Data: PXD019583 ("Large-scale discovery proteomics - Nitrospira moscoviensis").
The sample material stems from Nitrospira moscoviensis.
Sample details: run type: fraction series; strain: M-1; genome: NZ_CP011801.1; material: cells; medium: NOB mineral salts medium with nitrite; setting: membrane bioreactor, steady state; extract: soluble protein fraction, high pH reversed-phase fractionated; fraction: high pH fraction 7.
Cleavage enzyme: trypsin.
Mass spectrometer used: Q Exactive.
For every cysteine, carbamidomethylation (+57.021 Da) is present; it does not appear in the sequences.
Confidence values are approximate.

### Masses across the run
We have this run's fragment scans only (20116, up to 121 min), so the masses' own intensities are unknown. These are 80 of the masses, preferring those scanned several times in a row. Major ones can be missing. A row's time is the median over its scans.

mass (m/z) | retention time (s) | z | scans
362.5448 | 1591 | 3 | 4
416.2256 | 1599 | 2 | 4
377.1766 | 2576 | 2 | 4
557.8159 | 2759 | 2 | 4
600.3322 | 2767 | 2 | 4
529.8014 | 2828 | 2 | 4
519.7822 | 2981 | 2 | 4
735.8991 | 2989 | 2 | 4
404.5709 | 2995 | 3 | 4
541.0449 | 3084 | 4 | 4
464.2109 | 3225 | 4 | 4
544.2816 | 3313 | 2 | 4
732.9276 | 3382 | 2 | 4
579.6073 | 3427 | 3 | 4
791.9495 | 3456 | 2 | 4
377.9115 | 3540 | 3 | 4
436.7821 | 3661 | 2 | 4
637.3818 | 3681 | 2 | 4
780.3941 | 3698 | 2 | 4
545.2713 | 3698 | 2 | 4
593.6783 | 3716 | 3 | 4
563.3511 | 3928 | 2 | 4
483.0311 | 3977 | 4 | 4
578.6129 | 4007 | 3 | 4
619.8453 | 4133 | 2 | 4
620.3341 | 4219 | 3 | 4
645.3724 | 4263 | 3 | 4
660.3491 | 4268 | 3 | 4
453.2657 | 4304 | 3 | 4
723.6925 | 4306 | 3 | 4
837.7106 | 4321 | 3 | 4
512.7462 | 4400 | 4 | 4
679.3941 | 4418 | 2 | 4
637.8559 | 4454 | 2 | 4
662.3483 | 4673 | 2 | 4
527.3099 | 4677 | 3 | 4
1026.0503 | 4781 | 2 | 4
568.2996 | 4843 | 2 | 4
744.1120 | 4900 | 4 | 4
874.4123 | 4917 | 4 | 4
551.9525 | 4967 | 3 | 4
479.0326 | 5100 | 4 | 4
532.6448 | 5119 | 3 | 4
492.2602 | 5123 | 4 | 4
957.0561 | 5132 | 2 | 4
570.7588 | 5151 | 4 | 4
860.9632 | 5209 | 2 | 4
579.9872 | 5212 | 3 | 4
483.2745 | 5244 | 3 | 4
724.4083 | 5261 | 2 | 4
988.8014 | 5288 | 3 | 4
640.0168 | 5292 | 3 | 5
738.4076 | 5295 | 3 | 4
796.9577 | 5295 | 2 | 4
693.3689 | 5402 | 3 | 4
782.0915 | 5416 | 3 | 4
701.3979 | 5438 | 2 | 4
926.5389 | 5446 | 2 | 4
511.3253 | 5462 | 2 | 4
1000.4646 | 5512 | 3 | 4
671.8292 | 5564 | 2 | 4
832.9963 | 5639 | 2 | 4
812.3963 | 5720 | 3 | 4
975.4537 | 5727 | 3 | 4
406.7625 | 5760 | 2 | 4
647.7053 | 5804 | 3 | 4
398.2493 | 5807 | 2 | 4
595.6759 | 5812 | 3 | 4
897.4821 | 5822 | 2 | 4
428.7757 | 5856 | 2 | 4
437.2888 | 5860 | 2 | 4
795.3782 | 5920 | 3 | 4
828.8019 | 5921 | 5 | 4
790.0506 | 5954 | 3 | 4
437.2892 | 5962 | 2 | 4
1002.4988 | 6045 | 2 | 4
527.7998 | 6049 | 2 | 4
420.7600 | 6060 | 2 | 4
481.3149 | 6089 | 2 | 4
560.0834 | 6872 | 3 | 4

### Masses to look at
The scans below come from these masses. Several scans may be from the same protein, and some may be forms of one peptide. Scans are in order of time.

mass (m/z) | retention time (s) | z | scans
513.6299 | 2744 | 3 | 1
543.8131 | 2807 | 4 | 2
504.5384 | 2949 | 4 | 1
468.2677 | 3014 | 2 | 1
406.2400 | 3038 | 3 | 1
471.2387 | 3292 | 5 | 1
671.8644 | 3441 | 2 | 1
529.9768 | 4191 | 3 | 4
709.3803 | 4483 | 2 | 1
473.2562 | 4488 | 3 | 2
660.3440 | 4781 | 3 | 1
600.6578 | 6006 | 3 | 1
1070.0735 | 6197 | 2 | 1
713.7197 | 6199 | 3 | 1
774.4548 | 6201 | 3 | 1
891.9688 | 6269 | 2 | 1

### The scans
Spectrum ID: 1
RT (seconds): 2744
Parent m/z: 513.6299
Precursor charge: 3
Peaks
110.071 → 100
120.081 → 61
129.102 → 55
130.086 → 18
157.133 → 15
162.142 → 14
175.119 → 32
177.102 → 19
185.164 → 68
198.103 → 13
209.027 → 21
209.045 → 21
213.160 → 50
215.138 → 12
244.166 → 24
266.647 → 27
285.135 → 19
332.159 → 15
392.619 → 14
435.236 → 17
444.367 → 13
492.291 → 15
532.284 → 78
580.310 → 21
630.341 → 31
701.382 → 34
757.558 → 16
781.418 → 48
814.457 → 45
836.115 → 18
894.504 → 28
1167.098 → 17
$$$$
Likeliest peptide: VVRPSGQGLLPPYR (confidence 0.90)
What each peak is: 175.119 [y1], 266.647 [y4++], 435.236 [y3], 532.284 [y4], 781.418 [b8], 894.504 [b9]

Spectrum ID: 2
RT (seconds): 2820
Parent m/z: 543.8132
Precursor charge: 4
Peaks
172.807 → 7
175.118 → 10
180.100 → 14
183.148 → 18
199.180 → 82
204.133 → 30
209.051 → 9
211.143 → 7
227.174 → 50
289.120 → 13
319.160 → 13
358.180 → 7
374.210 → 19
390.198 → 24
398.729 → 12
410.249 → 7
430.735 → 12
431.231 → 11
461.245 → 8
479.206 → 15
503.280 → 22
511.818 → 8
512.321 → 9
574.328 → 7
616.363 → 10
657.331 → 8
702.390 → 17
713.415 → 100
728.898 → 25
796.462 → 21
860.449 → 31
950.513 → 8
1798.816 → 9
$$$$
Likeliest peptide: RVAHEIKNPLTPIQLSAQR picked at isotope +1 (confidence 0.90)
What each peak is: 175.118 [y1], 374.210 [y3], 461.245 [y4], 574.328 [y5], 702.390 [y6]

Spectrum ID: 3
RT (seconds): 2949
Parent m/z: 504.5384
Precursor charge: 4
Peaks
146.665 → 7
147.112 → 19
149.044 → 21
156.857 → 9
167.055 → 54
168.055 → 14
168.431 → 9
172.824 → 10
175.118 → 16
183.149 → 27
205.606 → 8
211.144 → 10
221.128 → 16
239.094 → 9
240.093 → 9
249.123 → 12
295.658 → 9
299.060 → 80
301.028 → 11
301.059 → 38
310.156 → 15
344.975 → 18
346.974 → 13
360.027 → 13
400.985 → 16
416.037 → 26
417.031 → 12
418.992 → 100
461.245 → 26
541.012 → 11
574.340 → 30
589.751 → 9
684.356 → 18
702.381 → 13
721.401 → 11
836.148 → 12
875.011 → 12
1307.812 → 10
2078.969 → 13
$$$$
Likeliest peptide: VAHEIKNPLTPIQLSAQR (confidence 0.60)
What each peak is: 175.118 [y1], 461.245 [y4], 574.340 [y5], 702.381 [y6], 721.401 [b13++]

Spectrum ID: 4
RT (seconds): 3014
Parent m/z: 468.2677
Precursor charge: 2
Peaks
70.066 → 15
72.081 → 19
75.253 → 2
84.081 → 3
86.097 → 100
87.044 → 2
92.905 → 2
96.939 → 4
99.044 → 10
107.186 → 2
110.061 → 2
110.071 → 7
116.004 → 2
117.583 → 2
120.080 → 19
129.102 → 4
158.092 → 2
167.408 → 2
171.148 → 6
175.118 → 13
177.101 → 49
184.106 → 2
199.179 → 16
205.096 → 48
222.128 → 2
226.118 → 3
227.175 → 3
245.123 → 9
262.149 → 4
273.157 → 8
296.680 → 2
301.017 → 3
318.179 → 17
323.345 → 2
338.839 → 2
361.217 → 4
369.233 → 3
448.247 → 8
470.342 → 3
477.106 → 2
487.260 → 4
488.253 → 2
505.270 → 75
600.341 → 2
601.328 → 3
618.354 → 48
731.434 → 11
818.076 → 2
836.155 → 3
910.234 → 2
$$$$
Likeliest peptide: GFLLGSVSR (confidence 0.99)
What each peak is: 72.081 [imm. V], 86.097 [imm. L/I], 120.080 [imm. F], 158.092 [y1-NH3], 175.118 [y1], 177.101 [a2], 199.179 [int LL-CO], 205.096 [b2], 227.175 [int LL], 245.123 [y2-NH3], 262.149 [y2], 318.179 [b3], 361.217 [y3], 448.247 [y4], 487.260 [y5-H2O], 505.270 [y5], 600.341 [y6-H2O], 601.328 [y6-NH3], 618.354 [y6], 731.434 [y7]

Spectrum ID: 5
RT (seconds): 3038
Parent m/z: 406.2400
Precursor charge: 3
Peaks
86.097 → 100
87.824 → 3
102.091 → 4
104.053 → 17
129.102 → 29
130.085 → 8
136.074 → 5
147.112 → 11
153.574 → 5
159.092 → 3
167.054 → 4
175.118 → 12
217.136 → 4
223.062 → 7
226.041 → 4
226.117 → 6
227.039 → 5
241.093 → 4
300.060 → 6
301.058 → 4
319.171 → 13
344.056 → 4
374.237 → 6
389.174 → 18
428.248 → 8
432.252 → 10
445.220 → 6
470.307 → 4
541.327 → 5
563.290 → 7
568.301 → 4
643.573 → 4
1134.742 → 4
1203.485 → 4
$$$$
Likeliest peptide: LKADLIMLGSR (confidence 0.99)
What each peak is: 86.097 [imm. L/I], 104.053 [imm. M], 175.118 [y1], 319.171 [y3], 428.248 [b4], 432.252 [y4], 541.327 [b5], 563.290 [y5]

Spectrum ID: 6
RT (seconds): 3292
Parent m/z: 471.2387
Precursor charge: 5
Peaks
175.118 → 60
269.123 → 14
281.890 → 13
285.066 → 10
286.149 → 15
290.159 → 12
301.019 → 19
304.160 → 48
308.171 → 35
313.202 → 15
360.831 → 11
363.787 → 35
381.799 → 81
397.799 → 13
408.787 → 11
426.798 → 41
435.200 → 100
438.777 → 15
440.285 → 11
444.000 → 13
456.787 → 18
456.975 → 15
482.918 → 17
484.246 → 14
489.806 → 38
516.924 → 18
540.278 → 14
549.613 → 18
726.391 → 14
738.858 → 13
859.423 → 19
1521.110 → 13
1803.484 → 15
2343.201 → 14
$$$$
Likeliest peptide: GLHYALAAMHRPQAEASLMER (confidence 0.90)
What each peak is: 175.118 [y1], 286.149 [y2-H2O], 290.159 [b3-H2O], 304.160 [y2], 308.171 [b3], 435.200 [y3], 482.918 [b13+++], 549.613 [b15+++], 726.391 [b7], 859.423 [b16++]

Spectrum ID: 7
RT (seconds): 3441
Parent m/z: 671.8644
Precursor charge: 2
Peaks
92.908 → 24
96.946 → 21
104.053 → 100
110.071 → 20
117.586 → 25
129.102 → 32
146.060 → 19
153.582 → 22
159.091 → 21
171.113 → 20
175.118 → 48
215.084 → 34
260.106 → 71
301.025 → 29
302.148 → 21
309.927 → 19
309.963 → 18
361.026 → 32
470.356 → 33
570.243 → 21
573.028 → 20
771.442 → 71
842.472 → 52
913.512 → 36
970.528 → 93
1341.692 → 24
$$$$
Likeliest peptide: GAMIGAAGGAAGGLLR (confidence 0.90)
What each peak is: 104.053 [imm. M], 171.113 [int IG], 175.118 [y1], 260.106 [b3], 771.442 [y9], 842.472 [y10], 913.512 [y11], 970.528 [y12]

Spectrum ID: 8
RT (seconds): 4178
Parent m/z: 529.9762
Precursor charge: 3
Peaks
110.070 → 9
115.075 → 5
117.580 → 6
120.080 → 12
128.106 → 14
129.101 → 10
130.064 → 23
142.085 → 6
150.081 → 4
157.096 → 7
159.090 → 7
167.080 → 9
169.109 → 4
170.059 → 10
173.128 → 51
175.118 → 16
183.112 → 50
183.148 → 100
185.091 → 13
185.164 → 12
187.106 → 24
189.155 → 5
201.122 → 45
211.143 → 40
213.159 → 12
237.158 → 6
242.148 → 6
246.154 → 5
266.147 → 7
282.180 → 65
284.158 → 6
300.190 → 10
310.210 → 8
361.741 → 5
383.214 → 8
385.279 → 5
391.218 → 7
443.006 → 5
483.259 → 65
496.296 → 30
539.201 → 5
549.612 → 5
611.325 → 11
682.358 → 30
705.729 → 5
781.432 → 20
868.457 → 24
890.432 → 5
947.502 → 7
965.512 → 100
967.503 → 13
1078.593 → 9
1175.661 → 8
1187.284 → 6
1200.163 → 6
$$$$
Likeliest peptide: VTVLPIPSVADLHAR (confidence 0.99)
What each peak is: 110.070 [imm. H], 157.096 [int PS-CO], 167.080 [int PS-H2O], 173.128 [a2], 175.118 [y1], 183.112 [b2-H2O], 183.148 [int LP-CO], 185.091 [int PS], 185.164 [int VL-CO], 187.106 [int SV], 201.122 [b2], 211.143 [int LP], 213.159 [int VL], 246.154 [y2], 266.147 [int PSV-H2O], 282.180 [b3-H2O], 284.158 [int PSV], 300.190 [b3], 310.210 [int VLP], 383.214 [y3], 391.218 [y7++], 483.259 [y9++], 496.296 [y4], 611.325 [y5], 682.358 [y6], 781.432 [y7], 868.457 [y8], 947.502 [y9-H2O], 965.512 [y9], 1078.593 [y10]

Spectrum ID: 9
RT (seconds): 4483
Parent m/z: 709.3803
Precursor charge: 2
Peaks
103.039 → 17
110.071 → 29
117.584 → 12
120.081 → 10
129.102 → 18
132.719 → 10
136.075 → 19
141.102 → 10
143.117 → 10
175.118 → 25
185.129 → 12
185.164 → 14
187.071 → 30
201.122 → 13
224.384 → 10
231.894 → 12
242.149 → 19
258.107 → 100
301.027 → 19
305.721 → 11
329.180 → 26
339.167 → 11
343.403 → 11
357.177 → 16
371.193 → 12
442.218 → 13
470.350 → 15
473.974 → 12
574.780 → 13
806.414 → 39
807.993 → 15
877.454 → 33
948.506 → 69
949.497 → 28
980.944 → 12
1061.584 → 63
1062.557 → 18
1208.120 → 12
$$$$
Likeliest peptide: ADAVLAASIFHFR (confidence 0.99)
What each peak is: 110.071 [imm. H], 120.081 [imm. F], 175.118 [y1], 185.129 [int LA], 187.071 [b2], 201.122 [int SI], 258.107 [b3], 329.180 [a4], 339.167 [b4-H2O], 357.177 [b4], 442.218 [y3-NH3], 948.506 [y8], 1061.584 [y9]

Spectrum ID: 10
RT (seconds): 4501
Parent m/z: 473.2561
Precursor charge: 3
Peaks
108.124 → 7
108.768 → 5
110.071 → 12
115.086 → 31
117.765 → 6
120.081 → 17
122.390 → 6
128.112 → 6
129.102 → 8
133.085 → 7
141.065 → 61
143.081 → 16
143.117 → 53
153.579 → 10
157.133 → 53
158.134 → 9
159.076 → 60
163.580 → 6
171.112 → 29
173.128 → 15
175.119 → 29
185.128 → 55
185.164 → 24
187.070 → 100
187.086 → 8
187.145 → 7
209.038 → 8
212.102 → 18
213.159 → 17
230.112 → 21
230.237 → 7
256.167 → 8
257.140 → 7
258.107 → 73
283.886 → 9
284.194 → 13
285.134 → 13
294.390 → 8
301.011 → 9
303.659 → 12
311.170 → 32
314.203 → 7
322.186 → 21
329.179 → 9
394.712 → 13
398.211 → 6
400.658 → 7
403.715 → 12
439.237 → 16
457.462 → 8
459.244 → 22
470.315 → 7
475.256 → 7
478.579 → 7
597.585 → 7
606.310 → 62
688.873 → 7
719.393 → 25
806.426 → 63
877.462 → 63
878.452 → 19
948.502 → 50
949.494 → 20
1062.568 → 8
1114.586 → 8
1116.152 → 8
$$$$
Same neutral mass as scan 9, at another charge and at about the same time. The peaks in common include that scan's b2, b3, y1 and y8.
Likeliest peptide: ADAVLAASIFHFR (confidence 0.99)
What each peak is: 110.071 [imm. H], 115.086 [int AA-CO], 120.081 [imm. F], 143.081 [int AA], 143.117 [int AV-CO], 157.133 [int LA-CO], 158.134 [int LA-CO isotope], 159.076 [a2], 171.112 [int AV], 175.119 [y1], 185.128 [int LA], 185.164 [int VL-CO], 187.070 [b2], 213.159 [int VL], 230.112 [a3], 257.140 [int FH-CO], 258.107 [b3], 284.194 [int AVL], 285.134 [int FH], 303.659 [y4++], 322.186 [y2], 394.712 [y6-H2O++], 403.715 [y6++], 439.237 [y7++], 459.244 [y3], 606.310 [y4], 719.393 [y5], 806.426 [y6], 877.462 [y7], 948.502 [y8]

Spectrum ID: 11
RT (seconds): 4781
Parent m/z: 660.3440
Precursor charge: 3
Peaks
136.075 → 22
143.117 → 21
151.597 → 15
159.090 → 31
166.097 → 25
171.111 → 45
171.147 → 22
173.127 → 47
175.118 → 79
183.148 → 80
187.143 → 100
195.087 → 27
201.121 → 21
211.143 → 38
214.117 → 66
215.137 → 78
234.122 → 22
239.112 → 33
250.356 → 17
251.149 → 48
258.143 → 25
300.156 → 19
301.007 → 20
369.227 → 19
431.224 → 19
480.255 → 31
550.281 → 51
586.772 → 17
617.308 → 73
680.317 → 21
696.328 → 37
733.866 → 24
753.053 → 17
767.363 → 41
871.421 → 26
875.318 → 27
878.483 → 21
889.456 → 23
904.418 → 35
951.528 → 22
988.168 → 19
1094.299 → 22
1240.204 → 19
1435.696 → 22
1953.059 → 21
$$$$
Likeliest peptide: TLTPTTFSLLHATDFASR (confidence 0.90)
What each peak is: 175.118 [y1], 187.143 [a2], 215.137 [b2], 300.156 [int TPT], 480.255 [y4], 696.328 [y6], 767.363 [y7], 904.418 [y8]

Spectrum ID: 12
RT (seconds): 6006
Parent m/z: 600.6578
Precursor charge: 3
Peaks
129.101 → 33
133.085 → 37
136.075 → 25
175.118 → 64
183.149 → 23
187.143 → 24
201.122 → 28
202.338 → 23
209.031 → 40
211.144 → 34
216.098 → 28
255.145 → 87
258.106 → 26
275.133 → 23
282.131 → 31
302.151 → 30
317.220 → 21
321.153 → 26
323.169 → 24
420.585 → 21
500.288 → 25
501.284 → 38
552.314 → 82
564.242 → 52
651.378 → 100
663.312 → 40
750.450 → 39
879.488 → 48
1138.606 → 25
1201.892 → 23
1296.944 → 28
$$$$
Likeliest peptide: QSLHDVIQEVVTLYR (confidence 0.90)
What each peak is: 136.075 [imm. Y], 175.118 [y1], 201.122 [int SL], 216.098 [b2], 258.106 [int QE], 282.131 [b5-H2O++], 321.153 [y2-NH3], 552.314 [y4], 564.242 [b5-NH3], 651.378 [y5], 663.312 [b6-NH3], 750.450 [y6], 879.488 [y7]

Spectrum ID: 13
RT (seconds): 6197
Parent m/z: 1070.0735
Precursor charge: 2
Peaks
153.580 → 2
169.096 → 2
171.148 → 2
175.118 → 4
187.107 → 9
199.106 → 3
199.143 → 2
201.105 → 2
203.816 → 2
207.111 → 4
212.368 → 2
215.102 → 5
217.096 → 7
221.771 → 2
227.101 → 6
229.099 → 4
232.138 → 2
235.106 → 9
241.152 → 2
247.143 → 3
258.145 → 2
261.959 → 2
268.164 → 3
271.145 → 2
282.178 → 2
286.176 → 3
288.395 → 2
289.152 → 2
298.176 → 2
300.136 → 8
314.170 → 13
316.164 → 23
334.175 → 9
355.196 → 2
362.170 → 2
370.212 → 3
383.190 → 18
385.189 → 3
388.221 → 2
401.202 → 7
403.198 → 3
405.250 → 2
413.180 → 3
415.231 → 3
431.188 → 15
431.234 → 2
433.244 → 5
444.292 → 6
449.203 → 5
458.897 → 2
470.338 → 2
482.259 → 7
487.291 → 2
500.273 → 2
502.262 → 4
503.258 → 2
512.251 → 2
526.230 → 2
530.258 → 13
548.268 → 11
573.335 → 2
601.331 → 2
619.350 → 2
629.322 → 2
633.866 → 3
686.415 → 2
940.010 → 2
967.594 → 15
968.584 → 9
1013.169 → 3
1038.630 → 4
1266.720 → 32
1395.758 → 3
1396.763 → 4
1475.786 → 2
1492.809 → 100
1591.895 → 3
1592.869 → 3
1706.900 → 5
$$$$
Likeliest peptide: FSVVDVPEPMAPAIIEVLGR (confidence 0.99)
What each peak is: 169.096 [int AP], 171.148 [int VV-CO], 175.118 [y1], 187.107 [int SV], 199.106 [int PE-CO], 199.143 [int VV], 201.105 [int PM-CO], 207.111 [a2], 215.102 [int VD], 217.096 [b2-H2O], 227.101 [int PE], 229.099 [int PM], 232.138 [y2], 235.106 [b2], 268.164 [int SVV-H2O], 282.178 [int PAI], 286.176 [int SVV], 300.136 [int PMA], 314.170 [int VVD], 316.164 [b3-H2O], 334.175 [b3], 401.202 [int SVVD], 405.250 [a4], 415.231 [b4-H2O], 433.244 [b4], 444.292 [y4], 526.230 [int PEPMA], 530.258 [b5-H2O], 548.268 [b5], 573.335 [y5], 629.322 [b6-H2O], 633.866 [y12++], 686.415 [y6], 967.594 [y9], 1038.630 [y10], 1266.720 [y12], 1395.758 [y13], 1396.763 [y13 isotope], 1475.786 [y14-NH3], 1492.809 [y14], 1591.895 [y15], 1706.900 [y16]

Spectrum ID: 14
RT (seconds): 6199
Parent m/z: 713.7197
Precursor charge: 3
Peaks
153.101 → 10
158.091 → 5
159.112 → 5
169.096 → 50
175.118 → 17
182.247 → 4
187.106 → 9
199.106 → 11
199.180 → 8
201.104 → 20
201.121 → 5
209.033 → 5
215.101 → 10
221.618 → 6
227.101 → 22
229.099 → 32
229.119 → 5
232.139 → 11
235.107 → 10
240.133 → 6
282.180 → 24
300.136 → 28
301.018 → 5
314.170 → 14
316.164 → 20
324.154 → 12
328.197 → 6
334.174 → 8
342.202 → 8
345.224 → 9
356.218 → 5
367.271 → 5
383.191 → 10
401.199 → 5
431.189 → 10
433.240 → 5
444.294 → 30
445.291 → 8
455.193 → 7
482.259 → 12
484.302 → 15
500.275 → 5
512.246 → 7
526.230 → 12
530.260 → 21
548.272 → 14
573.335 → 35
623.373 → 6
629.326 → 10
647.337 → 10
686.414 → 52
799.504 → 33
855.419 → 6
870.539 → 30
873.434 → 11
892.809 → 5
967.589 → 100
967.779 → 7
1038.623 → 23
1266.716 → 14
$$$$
Same neutral mass as scan 13, at another charge and at about the same time. Shared peaks include that scan's y1, y2, y4, y5, y6, y9, y10 and y12.
Likeliest peptide: FSVVDVPEPMAPAIIEVLGR (confidence 0.99)
What each peak is: 158.091 [y1-NH3], 159.112 [int SV-CO], 169.096 [int AP], 175.118 [y1], 187.106 [int SV], 199.106 [int PE-CO], 201.104 [int PM-CO], 201.121 [int EV-CO], 215.101 [int VD], 227.101 [int PE], 229.099 [int PM], 229.119 [int EV], 232.139 [y2], 235.107 [b2], 240.133 [int APA], 282.180 [int PAI], 300.136 [int PMA], 314.170 [int VVD], 316.164 [b3-H2O], 324.154 [int PEP], 328.197 [y3-NH3], 334.174 [b3], 342.202 [int IEV], 345.224 [y3], 356.218 [int IIE], 401.199 [int SVVD], 433.240 [b4], 444.294 [y4], 455.193 [int PEPM], 484.302 [y9++], 526.230 [int PEPMA], 530.260 [b5-H2O], 548.272 [b5], 573.335 [y5], 623.373 [int PAIIEV], 629.326 [b6-H2O], 647.337 [b6], 686.414 [y6], 799.504 [y7], 855.419 [b8-H2O], 870.539 [y8], 873.434 [b8], 967.589 [y9], 1038.623 [y10], 1266.716 [y12]

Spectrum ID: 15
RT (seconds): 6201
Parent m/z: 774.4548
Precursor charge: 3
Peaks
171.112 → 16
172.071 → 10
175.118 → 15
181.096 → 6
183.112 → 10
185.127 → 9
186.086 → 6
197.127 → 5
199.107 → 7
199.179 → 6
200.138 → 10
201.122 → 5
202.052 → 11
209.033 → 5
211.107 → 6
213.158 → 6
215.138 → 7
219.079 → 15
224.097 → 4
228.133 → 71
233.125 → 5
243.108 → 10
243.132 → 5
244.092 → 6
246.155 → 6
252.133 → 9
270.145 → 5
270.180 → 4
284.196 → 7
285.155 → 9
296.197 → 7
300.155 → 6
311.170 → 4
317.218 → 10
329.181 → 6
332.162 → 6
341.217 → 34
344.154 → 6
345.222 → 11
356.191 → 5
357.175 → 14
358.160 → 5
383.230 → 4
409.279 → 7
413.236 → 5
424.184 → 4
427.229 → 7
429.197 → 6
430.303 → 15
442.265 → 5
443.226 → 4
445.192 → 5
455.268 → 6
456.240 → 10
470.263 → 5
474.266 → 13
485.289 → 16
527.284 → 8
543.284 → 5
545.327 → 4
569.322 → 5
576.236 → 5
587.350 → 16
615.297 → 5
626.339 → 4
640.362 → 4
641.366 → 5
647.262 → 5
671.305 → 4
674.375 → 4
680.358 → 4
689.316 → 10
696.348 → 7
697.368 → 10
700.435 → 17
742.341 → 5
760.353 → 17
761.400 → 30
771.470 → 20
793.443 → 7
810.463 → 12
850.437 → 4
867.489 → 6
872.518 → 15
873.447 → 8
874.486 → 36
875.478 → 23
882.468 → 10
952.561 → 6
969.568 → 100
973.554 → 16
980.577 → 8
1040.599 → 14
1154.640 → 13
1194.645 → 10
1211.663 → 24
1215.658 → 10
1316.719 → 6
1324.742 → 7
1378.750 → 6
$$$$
Likeliest peptide: none found

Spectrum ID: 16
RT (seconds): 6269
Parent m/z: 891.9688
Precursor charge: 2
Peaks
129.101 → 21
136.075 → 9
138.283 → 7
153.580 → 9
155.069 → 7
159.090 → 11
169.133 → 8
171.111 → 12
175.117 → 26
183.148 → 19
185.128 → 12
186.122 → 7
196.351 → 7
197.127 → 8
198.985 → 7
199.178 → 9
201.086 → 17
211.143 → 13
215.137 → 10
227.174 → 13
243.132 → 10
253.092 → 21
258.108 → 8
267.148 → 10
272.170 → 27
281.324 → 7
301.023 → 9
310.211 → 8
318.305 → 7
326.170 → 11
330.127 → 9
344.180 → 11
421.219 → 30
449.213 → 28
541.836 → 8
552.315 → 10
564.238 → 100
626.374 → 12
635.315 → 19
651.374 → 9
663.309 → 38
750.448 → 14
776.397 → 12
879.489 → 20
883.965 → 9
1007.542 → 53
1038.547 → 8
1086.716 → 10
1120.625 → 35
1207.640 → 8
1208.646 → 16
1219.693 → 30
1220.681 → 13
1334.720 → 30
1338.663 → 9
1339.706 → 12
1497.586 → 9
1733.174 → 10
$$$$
Against scan 12, the neutral mass is about 17.03 Da lighter. The peaks in common include that scan's y1, y4, y5, y6 and y7.
Likeliest peptide: [Gln->pyro-Glu]-QSLHDVIQEVVTLYR (confidence 0.99)
What each peak is: 136.075 [imm. Y], 175.117 [y1], 197.127 [int TL-H2O], 215.137 [int TL], 253.092 [int HD], 258.108 [int QE], 421.219 [a4], 449.213 [b4], 552.315 [y4], 564.238 [b5], 635.315 [a6], 651.374 [y5], 663.309 [b6], 750.448 [y6], 776.397 [b7], 879.489 [y7], 1007.542 [y8], 1120.625 [y9], 1219.693 [y10], 1334.720 [y11]

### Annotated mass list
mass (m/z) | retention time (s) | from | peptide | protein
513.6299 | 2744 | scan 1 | VVRPSGQGLLPPYR | Lipoprotein LPP20-like domain-containing protein (A0A0K2GFE9)
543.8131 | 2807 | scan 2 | RVAHEIKNPLTPIQLSAQR picked at isotope +1 | histidine kinase (A0A0K2G9B4)
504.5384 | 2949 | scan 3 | VAHEIKNPLTPIQLSAQR (uncertain) | histidine kinase (A0A0K2G9B4), if the peptide is right
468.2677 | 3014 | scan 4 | GFLLGSVSR | Putative Universal stress protein (A0A0K2GH07)
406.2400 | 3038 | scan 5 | LKADLIMLGSR | Putative Universal stress protein (A0A0K2GH07)
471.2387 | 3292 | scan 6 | GLHYALAAMHRPQAEASLMER | Lipoprotein LPP20-like domain-containing protein (A0A0K2GFE9)
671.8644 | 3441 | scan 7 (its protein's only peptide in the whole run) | GAMIGAAGGAAGGLLR | Glycine-zipper-containing OmpA-like membrane domain-containing protein (A0A0K2GD29) (rests on one peptide)
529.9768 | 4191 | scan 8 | VTVLPIPSVADLHAR | deaD
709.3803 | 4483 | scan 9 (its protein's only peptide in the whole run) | ADAVLAASIFHFR | hisF (rests on one peptide)
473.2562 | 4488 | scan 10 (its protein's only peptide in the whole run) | ADAVLAASIFHFR | hisF (rests on one peptide)
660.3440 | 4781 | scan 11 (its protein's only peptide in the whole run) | TLTPTTFSLLHATDFASR | tmk (rests on one peptide)
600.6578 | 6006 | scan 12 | QSLHDVIQEVVTLYR | histidine kinase (A0A0K2G9B4)
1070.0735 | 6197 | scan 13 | FSVVDVPEPMAPAIIEVLGR | deaD
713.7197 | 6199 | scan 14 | FSVVDVPEPMAPAIIEVLGR | deaD
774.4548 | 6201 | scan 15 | unassigned | -
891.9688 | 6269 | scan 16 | [Gln->pyro-Glu]-QSLHDVIQEVVTLYR | histidine kinase (A0A0K2G9B4)

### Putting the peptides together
- Scans 1 and 6: 2 peptides of Lipoprotein LPP20-like domain-containing protein (NITMOv2_3175, A0A0K2GFE9). These scans cover residues 131-151 and 198-211 of its 376 residues.
- Scans 2, 12 and 16: 2 peptides of histidine kinase (NITMOv2_1112, A0A0K2G9B4). These scans cover residues 559-577 and 628-642 of its 769 residues. Scan 3 may belong here too.
- Scans 4 and 5: 2 peptides of Putative Universal stress protein (NITMOv2_3861, A0A0K2GH07). These scans cover residues 110-120 and 127-135 of its 299 residues.
- Scans 8, 13 and 14: 2 peptides of DEAD-box ATP-dependent RNA helicase RhpA (deaD, A0A0K2GCU7). These scans cover residues 384-398 and 542-561 of its 576 residues.